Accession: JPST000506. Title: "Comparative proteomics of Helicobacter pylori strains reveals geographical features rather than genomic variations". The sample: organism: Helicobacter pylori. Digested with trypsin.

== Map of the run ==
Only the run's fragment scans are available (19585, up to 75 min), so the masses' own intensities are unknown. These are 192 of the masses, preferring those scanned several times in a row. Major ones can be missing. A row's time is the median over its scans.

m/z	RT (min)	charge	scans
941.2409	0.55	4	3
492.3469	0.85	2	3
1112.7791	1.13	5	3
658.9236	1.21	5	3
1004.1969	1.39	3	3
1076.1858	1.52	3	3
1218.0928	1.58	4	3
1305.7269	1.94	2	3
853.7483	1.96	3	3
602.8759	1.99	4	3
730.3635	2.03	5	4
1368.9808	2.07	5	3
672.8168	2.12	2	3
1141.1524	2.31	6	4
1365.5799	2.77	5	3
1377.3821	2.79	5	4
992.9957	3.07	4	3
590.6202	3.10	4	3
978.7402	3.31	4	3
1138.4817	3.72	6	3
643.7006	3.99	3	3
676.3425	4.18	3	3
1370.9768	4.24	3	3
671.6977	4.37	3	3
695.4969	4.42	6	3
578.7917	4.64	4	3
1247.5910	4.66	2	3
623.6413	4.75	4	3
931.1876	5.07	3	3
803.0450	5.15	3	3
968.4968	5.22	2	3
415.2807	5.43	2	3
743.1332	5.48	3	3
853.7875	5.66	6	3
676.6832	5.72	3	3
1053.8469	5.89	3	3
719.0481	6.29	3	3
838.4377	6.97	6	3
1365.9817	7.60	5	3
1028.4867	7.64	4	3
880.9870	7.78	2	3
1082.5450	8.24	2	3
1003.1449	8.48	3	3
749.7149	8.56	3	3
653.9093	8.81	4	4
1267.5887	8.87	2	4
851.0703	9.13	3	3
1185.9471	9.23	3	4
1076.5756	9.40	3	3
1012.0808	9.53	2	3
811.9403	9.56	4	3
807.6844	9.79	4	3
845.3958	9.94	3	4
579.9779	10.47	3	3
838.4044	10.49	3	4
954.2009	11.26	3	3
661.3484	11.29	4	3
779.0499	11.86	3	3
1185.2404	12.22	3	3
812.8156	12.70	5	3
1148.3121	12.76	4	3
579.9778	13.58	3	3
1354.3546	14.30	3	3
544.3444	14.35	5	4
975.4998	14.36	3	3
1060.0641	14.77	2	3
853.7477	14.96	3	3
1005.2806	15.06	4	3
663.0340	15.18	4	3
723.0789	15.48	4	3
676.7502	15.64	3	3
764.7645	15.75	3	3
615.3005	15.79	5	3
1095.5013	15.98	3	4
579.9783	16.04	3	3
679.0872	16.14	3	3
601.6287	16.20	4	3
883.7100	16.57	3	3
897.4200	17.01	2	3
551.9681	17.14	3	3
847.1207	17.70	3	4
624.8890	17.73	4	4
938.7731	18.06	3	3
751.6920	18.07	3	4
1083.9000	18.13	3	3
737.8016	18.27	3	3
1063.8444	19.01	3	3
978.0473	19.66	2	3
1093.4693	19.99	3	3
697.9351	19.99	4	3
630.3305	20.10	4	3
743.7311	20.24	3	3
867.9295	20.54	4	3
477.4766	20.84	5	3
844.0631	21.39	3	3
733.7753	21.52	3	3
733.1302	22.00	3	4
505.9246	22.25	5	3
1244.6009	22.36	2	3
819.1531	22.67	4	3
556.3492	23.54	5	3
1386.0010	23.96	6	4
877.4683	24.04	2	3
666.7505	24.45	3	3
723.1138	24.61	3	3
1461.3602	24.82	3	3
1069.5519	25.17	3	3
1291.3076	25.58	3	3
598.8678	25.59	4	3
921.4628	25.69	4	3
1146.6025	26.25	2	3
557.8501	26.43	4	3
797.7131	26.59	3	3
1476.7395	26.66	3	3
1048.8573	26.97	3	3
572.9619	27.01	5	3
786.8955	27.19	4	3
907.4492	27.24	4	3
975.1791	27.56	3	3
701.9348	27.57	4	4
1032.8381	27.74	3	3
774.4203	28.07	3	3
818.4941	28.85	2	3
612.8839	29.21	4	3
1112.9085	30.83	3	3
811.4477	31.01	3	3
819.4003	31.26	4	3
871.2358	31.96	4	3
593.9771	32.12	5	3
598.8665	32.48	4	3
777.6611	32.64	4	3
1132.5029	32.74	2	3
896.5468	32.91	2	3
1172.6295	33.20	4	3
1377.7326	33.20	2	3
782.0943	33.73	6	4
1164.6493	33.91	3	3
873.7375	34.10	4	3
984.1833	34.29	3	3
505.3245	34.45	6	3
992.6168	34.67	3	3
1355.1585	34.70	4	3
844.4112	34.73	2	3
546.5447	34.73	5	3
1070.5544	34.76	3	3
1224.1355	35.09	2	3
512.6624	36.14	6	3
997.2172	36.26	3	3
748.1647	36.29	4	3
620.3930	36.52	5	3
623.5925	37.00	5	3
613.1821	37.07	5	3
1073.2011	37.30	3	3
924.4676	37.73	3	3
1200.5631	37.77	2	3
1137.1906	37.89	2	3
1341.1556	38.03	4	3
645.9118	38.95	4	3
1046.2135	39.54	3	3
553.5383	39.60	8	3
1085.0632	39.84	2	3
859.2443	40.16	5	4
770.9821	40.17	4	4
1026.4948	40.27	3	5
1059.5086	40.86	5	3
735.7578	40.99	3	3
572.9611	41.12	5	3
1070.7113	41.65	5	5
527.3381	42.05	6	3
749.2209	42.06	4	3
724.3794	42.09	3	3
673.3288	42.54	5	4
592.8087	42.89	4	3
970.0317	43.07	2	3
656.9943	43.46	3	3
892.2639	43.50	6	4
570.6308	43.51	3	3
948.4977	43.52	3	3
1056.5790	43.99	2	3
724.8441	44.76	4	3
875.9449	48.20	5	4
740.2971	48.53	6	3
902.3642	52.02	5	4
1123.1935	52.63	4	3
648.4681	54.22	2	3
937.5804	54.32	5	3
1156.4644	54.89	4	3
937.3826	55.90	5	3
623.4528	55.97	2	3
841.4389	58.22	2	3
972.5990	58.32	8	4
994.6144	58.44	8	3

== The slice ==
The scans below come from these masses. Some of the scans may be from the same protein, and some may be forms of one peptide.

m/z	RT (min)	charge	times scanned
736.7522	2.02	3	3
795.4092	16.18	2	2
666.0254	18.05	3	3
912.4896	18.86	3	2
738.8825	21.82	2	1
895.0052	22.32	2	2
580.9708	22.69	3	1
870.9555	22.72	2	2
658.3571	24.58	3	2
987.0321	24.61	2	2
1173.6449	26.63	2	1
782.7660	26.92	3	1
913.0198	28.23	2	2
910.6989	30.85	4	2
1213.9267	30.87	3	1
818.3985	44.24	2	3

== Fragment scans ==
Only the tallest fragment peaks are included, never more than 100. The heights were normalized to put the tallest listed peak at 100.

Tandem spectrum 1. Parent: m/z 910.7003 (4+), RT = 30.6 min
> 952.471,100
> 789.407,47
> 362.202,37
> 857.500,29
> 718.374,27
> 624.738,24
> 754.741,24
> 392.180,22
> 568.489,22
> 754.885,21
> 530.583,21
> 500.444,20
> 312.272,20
Interpretation: IYDPSAGTGTLLMALAHQIGTDSC[+57.0215]TLYAQDISQK [weak, 60%]
Protein: site-specific DNA-methyltransferase (adenine-specific) (HGK51_02230, A0ABD7CBD6), if the peptide is right
Peak labels: 362.20 = y3, 392.18 = b3, 718.37 = y6, 789.41 = y7, 952.47 = y8

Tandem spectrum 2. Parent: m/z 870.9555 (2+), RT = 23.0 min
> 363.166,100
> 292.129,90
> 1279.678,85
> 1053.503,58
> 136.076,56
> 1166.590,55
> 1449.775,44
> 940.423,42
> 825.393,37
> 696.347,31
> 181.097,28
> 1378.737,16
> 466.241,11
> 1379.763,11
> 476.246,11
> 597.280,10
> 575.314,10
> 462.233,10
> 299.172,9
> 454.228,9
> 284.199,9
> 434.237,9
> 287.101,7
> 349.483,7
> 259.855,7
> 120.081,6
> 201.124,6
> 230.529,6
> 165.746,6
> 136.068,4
Interpretation: YQAVLILDEVMSGFR [very strong, 99%]
Protein: Glutamate-1-semialdehyde 2,1-aminomutase (hemL, Q9ZMD0)
Peak labels: 120.08 = immonium F, 136.08 = immonium Y, 292.13 = b2, 299.17 = int(QAV), 363.17 = b3, 434.24 = a4, 462.23 = b4, 466.24 = y4, 575.31 = b5, 597.28 = y5, 696.35 = y6, 825.39 = y7, 940.42 = y8, 1053.50 = y9, 1166.59 = y10, 1279.68 = y11, 1378.74 = y12, 1449.78 = y13

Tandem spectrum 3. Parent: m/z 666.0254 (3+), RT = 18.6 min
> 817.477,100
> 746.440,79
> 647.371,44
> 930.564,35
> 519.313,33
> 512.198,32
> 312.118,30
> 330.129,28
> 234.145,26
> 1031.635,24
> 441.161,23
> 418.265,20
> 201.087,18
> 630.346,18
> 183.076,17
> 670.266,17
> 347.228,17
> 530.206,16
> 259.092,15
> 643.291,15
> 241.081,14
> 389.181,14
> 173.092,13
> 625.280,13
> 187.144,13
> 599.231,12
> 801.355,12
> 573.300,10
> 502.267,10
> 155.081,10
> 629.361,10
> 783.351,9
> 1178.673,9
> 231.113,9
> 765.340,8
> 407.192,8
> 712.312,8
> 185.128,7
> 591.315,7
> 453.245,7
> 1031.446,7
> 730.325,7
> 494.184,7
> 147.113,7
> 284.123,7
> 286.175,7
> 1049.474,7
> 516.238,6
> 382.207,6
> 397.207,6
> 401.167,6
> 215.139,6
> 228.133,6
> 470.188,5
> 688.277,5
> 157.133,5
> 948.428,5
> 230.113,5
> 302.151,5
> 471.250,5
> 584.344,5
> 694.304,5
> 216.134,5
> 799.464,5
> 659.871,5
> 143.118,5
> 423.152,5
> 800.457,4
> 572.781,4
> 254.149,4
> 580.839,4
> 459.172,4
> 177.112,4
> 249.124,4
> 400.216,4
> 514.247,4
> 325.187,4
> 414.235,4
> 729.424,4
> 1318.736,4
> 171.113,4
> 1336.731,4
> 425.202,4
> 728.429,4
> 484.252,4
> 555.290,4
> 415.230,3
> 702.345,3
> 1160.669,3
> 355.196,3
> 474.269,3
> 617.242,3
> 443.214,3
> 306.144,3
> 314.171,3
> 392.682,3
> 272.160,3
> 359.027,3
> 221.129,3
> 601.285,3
Interpretation: EAEEAISAFTLAIETALSK selected as M+2 [strong, 90%]
Protein: a variant or close relative of DNA-binding protein HU (hup, O25506)
Peak labels: 147.11 = y1, 173.09 = a2, 183.08 = b2-H2O, 201.09 = b2, 216.13 = y2-H2O, 234.15 = y2, 254.15 = int(AIS-H2O), 272.16 = int(AIS), 286.18 = int(TLA), 306.14 = int(SAF), 312.12 = b3-H2O, 314.17 = int(EAI), 330.13 = b3, 347.23 = y3, 401.17 = int(AEEA), 407.19 = int(SAFT), 418.27 = y4, 441.16 = b4-H2O, 443.21 = int(EEAI), 459.17 = b4, 512.20 = b5-H2O, 519.31 = y5, 530.21 = b5, 625.28 = b6-H2O, 630.35 = y6-H2O, 643.29 = b6, 712.31 = b7-H2O, 730.33 = b7, 783.35 = b8-H2O, 801.36 = b8, 948.43 = b9, 1049.47 = b10

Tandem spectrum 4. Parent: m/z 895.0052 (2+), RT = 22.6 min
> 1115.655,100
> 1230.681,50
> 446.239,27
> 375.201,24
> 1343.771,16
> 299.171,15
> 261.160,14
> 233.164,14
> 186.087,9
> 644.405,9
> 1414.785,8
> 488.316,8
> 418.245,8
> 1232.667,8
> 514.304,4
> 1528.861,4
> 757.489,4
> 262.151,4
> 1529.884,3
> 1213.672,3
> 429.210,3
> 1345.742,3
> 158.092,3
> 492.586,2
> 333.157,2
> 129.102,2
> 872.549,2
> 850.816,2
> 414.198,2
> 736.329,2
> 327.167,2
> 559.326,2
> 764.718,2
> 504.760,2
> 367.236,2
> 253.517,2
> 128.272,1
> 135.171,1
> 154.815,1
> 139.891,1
Interpretation: FLNAIDPFNLGVLLSR [very strong, 99%]
Protein: Restriction endonuclease (BB413_01575, A0A2A6XFU4)
Peak labels: 158.09 = y1-NH3, 186.09 = int(NA), 233.16 = a2, 261.16 = b2, 262.15 = y2, 299.17 = int(LNA), 375.20 = b3, 414.20 = int(NAID), 418.25 = a4, 429.21 = b4-NH3, 446.24 = b4, 488.32 = y4, 559.33 = b5, 644.41 = y6, 757.49 = y7, 1115.66 = y10, 1213.67 = y11-NH3, 1230.68 = y11, 1343.77 = y12, 1414.79 = b13, 1528.86 = y14

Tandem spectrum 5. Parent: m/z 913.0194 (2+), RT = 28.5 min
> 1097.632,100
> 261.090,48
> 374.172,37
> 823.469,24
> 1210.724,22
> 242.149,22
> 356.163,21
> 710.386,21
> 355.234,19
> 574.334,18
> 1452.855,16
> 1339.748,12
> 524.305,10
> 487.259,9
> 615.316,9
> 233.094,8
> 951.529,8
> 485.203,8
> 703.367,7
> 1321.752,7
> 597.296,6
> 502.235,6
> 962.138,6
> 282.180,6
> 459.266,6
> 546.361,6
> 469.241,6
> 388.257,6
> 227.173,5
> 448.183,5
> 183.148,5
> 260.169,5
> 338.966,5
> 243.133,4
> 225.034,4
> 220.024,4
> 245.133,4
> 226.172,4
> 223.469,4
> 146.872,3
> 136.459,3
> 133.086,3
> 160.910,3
Interpretation: EMLLQIPIALEWLQK [very strong, 99%]
Protein: DNA polymerase I (polA, P56105)
Peak labels: 227.17 = int(LL), 233.09 = a2, 242.15 = int(LQ), 243.13 = int(LE), 245.13 = int(ML), 261.09 = b2, 282.18 = int(PIA), 355.23 = int(LLQ), 356.16 = b3-H2O, 374.17 = b3, 388.26 = y3, 459.27 = a4, 469.24 = b4-H2O, 487.26 = b4, 524.31 = int(PIALE), 574.33 = y4, 597.30 = b5-H2O, 615.32 = b5, 703.37 = y5, 710.39 = b6-H2O, 1097.63 = y9, 1210.72 = y10, 1321.75 = y11-NH3

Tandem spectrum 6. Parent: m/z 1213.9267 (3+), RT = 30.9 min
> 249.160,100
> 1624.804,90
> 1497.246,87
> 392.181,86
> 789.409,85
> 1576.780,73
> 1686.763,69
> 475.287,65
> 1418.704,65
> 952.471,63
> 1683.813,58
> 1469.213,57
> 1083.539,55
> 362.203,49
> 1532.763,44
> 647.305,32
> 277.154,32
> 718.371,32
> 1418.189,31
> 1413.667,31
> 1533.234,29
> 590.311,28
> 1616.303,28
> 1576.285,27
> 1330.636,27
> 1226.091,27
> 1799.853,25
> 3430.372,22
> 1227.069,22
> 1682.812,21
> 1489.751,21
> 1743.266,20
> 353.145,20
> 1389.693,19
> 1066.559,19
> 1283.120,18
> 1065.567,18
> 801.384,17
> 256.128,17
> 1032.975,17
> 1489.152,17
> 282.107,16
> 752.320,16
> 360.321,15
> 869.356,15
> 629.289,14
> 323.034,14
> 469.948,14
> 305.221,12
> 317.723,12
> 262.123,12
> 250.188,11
Interpretation: IYDPSAGTGTLLMALAHQIGTDSC[+57.0215]TLYAQDISQK [very strong, 99%]
Protein: site-specific DNA-methyltransferase (adenine-specific) (HGK51_02230, A0ABD7CBD6)
Peak labels: 249.16 = a2, 256.13 = int(PSA), 277.15 = b2, 362.20 = y3, 392.18 = b3, 475.29 = y4, 590.31 = y5, 629.29 = b6-H2O, 647.31 = b6, 718.37 = y6, 789.41 = y7, 952.47 = y8, 1032.98 = y18++, 1065.57 = y9, 1083.54 = y31+++, 1226.09 = y22++, 1330.64 = y24-NH3++, 1389.69 = y25++, 1413.67 = y12, 1418.19 = y26++, 1497.25 = y28++, 1532.76 = y29++, 1576.29 = y30++, 1576.78 = y30++ 13C, 1616.30 = y31-NH3++, 1624.80 = y31++, 1686.76 = y15, 1799.85 = y16

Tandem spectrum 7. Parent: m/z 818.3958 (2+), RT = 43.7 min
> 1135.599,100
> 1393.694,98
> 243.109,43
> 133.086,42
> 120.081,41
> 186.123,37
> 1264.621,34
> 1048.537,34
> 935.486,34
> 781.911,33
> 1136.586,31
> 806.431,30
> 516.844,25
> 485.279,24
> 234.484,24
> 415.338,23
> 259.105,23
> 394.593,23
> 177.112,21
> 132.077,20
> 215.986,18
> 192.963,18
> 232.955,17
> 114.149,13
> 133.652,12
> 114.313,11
Interpretation: NQEESLEFELELR [strong, 90%]
Protein: a variant or close relative of Citrate synthase (gltA, Q9ZN37)
Peak labels: 120.08 = immonium F, 243.11 = b2, 806.43 = y6, 935.49 = y7, 1135.60 = y9, 1264.62 = y10, 1393.69 = y11

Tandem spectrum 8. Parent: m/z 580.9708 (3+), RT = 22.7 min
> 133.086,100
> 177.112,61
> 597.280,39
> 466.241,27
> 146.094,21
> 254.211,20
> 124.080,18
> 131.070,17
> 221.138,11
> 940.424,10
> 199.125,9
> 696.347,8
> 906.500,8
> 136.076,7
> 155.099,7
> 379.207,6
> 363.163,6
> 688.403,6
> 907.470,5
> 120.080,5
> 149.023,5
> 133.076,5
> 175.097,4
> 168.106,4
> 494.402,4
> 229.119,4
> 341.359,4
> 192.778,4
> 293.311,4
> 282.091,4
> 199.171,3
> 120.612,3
Same neutral mass as scan 2, in a different charge state and at about the same time. Shared peaks include that scan's b3, y4, y5, y6 and y8.
Interpretation: YQAVLILDEVMSGFR [very strong, 99%]
Protein: Glutamate-1-semialdehyde 2,1-aminomutase (hemL, Q9ZMD0)
Peak labels: 120.08 = immonium F, 136.08 = immonium Y, 363.16 = b3, 379.21 = y3, 466.24 = y4, 597.28 = y5, 688.40 = b6, 696.35 = y6, 940.42 = y8

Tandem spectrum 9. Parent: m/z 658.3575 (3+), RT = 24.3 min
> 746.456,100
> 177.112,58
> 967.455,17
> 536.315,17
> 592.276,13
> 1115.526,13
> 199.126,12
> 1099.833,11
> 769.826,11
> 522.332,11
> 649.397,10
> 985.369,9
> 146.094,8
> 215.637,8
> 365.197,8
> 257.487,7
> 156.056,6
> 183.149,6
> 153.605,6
Interpretation: KGENYFLDFIPIIFTR [strong, 90%]
Protein: a variant or close relative of Murein DD-endopeptidase MepM (mepM_3, A0AAD1DB15)
Peak labels: 536.32 = y4, 592.28 = b5, 649.40 = y5, 746.46 = y6, 967.46 = b8

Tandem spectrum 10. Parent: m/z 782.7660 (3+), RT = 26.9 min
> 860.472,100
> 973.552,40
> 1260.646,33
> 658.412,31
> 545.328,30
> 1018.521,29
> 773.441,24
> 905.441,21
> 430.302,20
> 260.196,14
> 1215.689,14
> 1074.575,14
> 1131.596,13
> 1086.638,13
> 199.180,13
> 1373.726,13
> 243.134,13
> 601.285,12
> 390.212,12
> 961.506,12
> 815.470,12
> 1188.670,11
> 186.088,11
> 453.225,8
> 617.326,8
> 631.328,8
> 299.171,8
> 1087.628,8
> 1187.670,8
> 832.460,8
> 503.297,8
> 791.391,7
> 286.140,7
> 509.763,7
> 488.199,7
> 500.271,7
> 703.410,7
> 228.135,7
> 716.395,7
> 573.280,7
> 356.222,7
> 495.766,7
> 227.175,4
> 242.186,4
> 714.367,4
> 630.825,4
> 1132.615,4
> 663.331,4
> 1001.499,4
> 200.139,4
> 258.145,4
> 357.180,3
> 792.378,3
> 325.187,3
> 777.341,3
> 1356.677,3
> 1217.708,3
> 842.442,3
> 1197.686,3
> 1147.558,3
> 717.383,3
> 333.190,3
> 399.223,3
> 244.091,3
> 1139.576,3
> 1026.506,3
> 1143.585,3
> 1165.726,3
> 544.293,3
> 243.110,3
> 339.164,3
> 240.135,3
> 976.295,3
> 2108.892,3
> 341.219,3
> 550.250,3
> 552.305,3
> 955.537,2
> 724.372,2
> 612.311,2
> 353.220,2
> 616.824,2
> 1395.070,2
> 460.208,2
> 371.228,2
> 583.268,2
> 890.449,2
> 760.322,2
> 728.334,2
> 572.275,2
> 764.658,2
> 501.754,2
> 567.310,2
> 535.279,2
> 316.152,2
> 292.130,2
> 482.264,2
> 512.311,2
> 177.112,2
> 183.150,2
Interpretation: IKEEYQNLLELIDDLSGILK [very strong, 99%]
Protein: a variant or close relative of DNA gyrase subunit A (gyrA, A0A6S6PD79)
Peak labels: 177.11 = b3-H2O++, 199.18 = int(LL-CO), 200.14 = int(NL-CO), 227.18 = int(LL), 228.14 = int(NL), 240.14 = int(KE-H2O), 242.19 = b2, 243.11 = int(QN), 243.13 = int(LE), 258.15 = int(KE), 260.20 = y2, 292.13 = int(YQ), 316.15 = int(DLS), 341.22 = int(NLL), 353.22 = b3-H2O, 371.23 = b3, 430.30 = y4, 453.23 = b7++, 482.26 = b4-H2O, 500.27 = b4, 509.76 = b8++, 550.25 = int(KEEY), 630.83 = b10++, 663.33 = b5, 791.39 = b6, 860.47 = y8, 905.44 = b7, 955.54 = y9-H2O, 973.55 = y9, 1001.50 = b8-NH3, 1018.52 = b8, 1086.64 = y10, 1131.60 = b9, 1215.69 = y11, 1260.65 = b10, 1373.73 = b11

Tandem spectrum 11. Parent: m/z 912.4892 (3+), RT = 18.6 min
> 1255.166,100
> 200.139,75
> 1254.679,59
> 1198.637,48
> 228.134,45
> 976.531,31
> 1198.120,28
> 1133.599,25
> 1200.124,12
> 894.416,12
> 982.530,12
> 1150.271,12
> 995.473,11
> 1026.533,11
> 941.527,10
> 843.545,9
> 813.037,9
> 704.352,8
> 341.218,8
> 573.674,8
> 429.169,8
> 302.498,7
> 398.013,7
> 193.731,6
Interpretation: QVLNALNTLSKHPIWQSNQESVTK [weak, 50%]
Protein: Restriction endonuclease (BB413_01575, A0A2A6XFU4), if the peptide is right
Peak labels: 200.14 = a2, 228.13 = b2, 341.22 = b3, 1198.12 = y21++, 1254.68 = y22++

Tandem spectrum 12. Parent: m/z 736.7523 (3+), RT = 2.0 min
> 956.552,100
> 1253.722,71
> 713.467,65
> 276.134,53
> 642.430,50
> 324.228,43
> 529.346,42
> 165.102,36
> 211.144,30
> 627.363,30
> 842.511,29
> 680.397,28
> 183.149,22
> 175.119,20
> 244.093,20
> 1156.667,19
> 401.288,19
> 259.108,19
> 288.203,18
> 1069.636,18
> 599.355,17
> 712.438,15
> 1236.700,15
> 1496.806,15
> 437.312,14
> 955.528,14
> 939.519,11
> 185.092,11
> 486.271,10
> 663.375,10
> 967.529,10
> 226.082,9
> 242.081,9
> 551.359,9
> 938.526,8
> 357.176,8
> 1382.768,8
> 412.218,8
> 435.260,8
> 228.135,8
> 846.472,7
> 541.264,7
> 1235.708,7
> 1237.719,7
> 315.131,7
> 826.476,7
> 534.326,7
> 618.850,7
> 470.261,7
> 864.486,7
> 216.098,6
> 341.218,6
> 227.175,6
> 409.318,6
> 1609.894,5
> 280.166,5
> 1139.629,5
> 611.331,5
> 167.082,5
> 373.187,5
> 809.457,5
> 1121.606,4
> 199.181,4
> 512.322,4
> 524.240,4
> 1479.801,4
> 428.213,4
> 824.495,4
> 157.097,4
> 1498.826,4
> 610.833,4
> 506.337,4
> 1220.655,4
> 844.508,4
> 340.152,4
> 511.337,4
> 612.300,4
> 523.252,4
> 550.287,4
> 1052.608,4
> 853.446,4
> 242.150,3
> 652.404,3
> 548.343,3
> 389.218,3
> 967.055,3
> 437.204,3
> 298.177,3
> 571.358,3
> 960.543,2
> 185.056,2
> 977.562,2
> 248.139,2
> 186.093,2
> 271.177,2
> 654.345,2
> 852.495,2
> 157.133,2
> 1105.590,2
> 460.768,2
Interpretation: FQPILLNEPSINEALQILR [very strong, 99%]
Protein: Chaperone protein ClpB (clpB, P71404)
Peak labels: 157.10 = int(PS-CO), 167.08 = int(PS-H2O), 175.12 = y1, 183.15 = int(PI-CO), 185.09 = int(PS), 199.18 = int(IL-CO), 211.14 = int(PI), 216.10 = int(NE-CO), 226.08 = int(NE-H2O), 227.18 = int(IL), 228.14 = int(LN), 242.15 = int(LQ), 244.09 = int(NE), 248.14 = a2, 259.11 = b2-NH3, 271.18 = y2-NH3, 276.13 = b2, 280.17 = int(PSI-H2O), 288.20 = y2, 298.18 = int(PSI), 315.13 = int(NEA), 324.23 = int(PIL), 341.22 = int(LLN), 357.18 = int(LNE), 373.19 = b3, 401.29 = y3, 412.22 = int(PSIN), 428.21 = int(INEA), 437.31 = int(PILL), 470.26 = int(LLNE), 486.27 = b4, 511.34 = y4-H2O, 512.32 = y4-NH3, 529.35 = y4, 541.26 = int(PSINE), 551.36 = int(PILLN), 571.36 = a5, 599.36 = b5, 612.30 = int(PSINEA), 618.85 = y11-NH3++, 627.36 = y11++, 642.43 = y5, 680.40 = int(PILLNE), 712.44 = b6, 713.47 = y6, 809.46 = b7-NH3, 824.50 = y7-H2O, 826.48 = b7, 842.51 = y7, 939.52 = y8-NH3, 955.53 = b8, 956.55 = y8, 967.06 = y17++, 1052.61 = y9-NH3, 1069.64 = y9, 1121.61 = b10-H2O, 1156.67 = y10, 1235.71 = y11-H2O, 1236.70 = y11-NH3, 1253.72 = y11, 1382.77 = y12, 1496.81 = y13, 1609.89 = y14

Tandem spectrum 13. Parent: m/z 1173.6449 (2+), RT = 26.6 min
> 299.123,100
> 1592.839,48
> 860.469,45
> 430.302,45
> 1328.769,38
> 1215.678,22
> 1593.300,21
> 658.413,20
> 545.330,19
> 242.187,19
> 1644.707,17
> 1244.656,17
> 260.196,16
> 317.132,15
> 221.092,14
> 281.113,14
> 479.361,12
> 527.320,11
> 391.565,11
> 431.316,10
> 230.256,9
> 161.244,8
The same neutral mass as scan 10, at another charge and at about the same time. Recurring here: scan 10's b2, y2, y4, y8 and y11.
Interpretation: IKEEYQNLLELIDDLSGILK [strong, 90%]
Protein: a variant or close relative of DNA gyrase subunit A (gyrA, A0A6S6PD79)
Peak labels: 242.19 = b2, 260.20 = y2, 430.30 = y4, 860.47 = y8, 1215.68 = y11, 1328.77 = y12

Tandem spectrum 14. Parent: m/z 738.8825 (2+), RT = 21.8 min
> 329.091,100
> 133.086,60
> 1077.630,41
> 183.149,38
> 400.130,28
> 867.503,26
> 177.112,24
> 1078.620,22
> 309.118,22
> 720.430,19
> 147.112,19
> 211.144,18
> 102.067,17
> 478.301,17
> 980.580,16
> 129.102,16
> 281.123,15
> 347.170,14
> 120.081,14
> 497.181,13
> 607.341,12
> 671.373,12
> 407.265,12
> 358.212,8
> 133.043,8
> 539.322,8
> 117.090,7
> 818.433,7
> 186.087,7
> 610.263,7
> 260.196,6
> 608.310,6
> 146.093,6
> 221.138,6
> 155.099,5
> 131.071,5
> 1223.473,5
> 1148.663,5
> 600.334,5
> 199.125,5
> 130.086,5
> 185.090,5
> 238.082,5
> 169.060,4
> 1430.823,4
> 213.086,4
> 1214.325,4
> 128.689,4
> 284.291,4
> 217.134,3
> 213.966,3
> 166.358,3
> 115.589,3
Interpretation: [-17.0265]-QGC[+57.0215]APLFLEAFIK [very strong, 99%]
Protein: SAM-dependent methyltransferase (NCTC13094_01126, A0A377RVJ2)
Peak labels: 120.08 = immonium F, 129.10 = y1-H2O, 130.09 = y1-NH3, 133.04 = immonium C(cam), 147.11 = y1, 169.06 = b2, 183.15 = int(PL-CO), 211.14 = int(PL), 260.20 = y2, 329.09 = b3, 358.21 = int(PLF), 400.13 = b4, 407.27 = y3, 478.30 = y4, 497.18 = b5, 539.32 = y9++, 600.33 = int(PLFLE), 607.34 = y5, 610.26 = b6, 671.37 = int(PLFLEA), 720.43 = y6, 867.50 = y7, 980.58 = y8, 1077.63 = y9, 1148.66 = y10

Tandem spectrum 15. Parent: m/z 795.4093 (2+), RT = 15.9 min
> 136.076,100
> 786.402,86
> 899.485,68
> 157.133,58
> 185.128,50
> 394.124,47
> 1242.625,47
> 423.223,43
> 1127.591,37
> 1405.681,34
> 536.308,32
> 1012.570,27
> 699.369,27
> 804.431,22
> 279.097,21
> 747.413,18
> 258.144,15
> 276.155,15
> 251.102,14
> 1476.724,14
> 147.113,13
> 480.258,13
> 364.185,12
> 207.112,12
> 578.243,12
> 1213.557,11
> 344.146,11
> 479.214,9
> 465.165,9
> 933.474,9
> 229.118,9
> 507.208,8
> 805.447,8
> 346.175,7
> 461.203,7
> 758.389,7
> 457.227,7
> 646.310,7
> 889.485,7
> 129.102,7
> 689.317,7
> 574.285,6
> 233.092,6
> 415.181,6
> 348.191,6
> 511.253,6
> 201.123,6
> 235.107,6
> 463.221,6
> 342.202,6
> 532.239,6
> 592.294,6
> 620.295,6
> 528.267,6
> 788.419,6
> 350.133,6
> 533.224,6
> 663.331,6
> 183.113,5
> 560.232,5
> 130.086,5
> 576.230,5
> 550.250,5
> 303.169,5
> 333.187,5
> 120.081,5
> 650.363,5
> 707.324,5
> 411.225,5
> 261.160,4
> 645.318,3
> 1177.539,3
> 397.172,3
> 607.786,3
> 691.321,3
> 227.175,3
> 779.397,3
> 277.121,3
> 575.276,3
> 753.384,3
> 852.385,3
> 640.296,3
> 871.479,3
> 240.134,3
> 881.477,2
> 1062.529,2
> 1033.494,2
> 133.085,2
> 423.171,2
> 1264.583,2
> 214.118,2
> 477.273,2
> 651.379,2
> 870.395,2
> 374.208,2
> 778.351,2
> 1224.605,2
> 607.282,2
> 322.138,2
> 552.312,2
Interpretation: LAYDDLLSYLFEK [very strong, 99%]
Protein: site-specific DNA-methyltransferase (adenine-specific) (HGK51_02230, A0ABD7CBD6)
Peak labels: 120.08 = immonium F, 129.10 = y1-H2O, 130.09 = y1-NH3, 136.08 = immonium Y, 147.11 = y1, 157.13 = a2, 183.11 = int(LS-H2O), 185.13 = b2, 201.12 = int(LS), 207.11 = int(AY-CO), 227.18 = int(LL), 229.12 = int(DL), 233.09 = int(SY-H2O), 235.11 = int(AY), 251.10 = int(SY), 258.14 = y2-H2O, 261.16 = int(LF), 276.16 = y2, 277.12 = int(FE), 279.10 = int(YD), 342.20 = int(DLL), 344.15 = int(DDL), 346.18 = int(LSY-H2O), 348.19 = b3, 350.13 = int(AYD), 364.19 = int(LSY), 394.12 = int(YDD), 423.22 = y3, 457.23 = int(DDLL), 463.22 = b4, 465.17 = int(AYDD), 477.27 = int(LLSY), 507.21 = int(YDDL), 511.25 = int(SYLF), 536.31 = y4, 550.25 = a5, 560.23 = b5-H2O, 578.24 = b5, 699.37 = y5, 786.40 = y6, 881.48 = y7-H2O, 899.49 = y7, 1012.57 = y8, 1127.59 = y9, 1224.61 = y10-H2O, 1242.63 = y10, 1405.68 = y11, 1476.72 = y12

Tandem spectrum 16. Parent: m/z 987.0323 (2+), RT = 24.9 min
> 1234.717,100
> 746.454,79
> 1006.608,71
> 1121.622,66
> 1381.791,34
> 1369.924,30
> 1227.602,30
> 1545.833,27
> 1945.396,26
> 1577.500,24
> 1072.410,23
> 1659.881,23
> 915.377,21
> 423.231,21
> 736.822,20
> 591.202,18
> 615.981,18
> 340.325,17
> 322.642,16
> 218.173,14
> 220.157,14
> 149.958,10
Interpretation: KGENYFLDFIPIIFTR [strong, 90%]
Protein: a variant or close relative of Murein DD-endopeptidase MepM (mepM_3, A0AAD1DB15)
Peak labels: 423.23 = y3, 746.45 = y6, 1006.61 = y8, 1121.62 = y9, 1227.60 = b10, 1234.72 = y10, 1381.79 = y11

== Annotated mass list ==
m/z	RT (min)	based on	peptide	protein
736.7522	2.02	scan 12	FQPILLNEPSINEALQILR	clpB
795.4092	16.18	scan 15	LAYDDLLSYLFEK	site-specific DNA-methyltransferase (adenine-specific) (A0ABD7CBD6)
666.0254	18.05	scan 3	EAEEAISAFTLAIETALSK selected as M+2	a variant or close relative of hup
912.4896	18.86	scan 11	QVLNALNTLSKHPIWQSNQESVTK (uncertain)	Restriction endonuclease (A0A2A6XFU4), if the peptide is right
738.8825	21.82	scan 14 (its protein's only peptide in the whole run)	[-17.0265]-QGC[+57.0215]APLFLEAFIK	SAM-dependent methyltransferase (A0A377RVJ2) (rests on one peptide)
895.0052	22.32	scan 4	FLNAIDPFNLGVLLSR	Restriction endonuclease (A0A2A6XFU4)
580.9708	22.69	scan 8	YQAVLILDEVMSGFR	hemL
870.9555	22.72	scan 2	YQAVLILDEVMSGFR	hemL
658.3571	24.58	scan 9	KGENYFLDFIPIIFTR	a variant or close relative of Murein DD-endopeptidase MepM (A0AAD1DB15)
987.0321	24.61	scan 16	KGENYFLDFIPIIFTR	a variant or close relative of Murein DD-endopeptidase MepM (A0AAD1DB15)
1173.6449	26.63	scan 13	IKEEYQNLLELIDDLSGILK	a variant or close relative of gyrA
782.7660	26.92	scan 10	IKEEYQNLLELIDDLSGILK	a variant or close relative of gyrA
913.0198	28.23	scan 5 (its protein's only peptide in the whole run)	EMLLQIPIALEWLQK	polA (rests on one peptide)
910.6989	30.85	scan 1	IYDPSAGTGTLLMALAHQIGTDSC[+57.0215]TLYAQDISQK (uncertain)	site-specific DNA-methyltransferase (adenine-specific) (A0ABD7CBD6), if the peptide is right
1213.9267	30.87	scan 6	IYDPSAGTGTLLMALAHQIGTDSC[+57.0215]TLYAQDISQK	site-specific DNA-methyltransferase (adenine-specific) (A0ABD7CBD6)
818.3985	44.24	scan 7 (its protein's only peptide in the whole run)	NQEESLEFELELR	a variant or close relative of gltA (rests on one peptide)

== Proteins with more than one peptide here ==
- Scans 6 and 15: 2 peptides of site-specific DNA-methyltransferase (adenine-specific) (HGK51_02230, A0ABD7CBD6). These scans cover residues 91-103 and 233-266 of its 543 residues. Scan 1 may belong here too.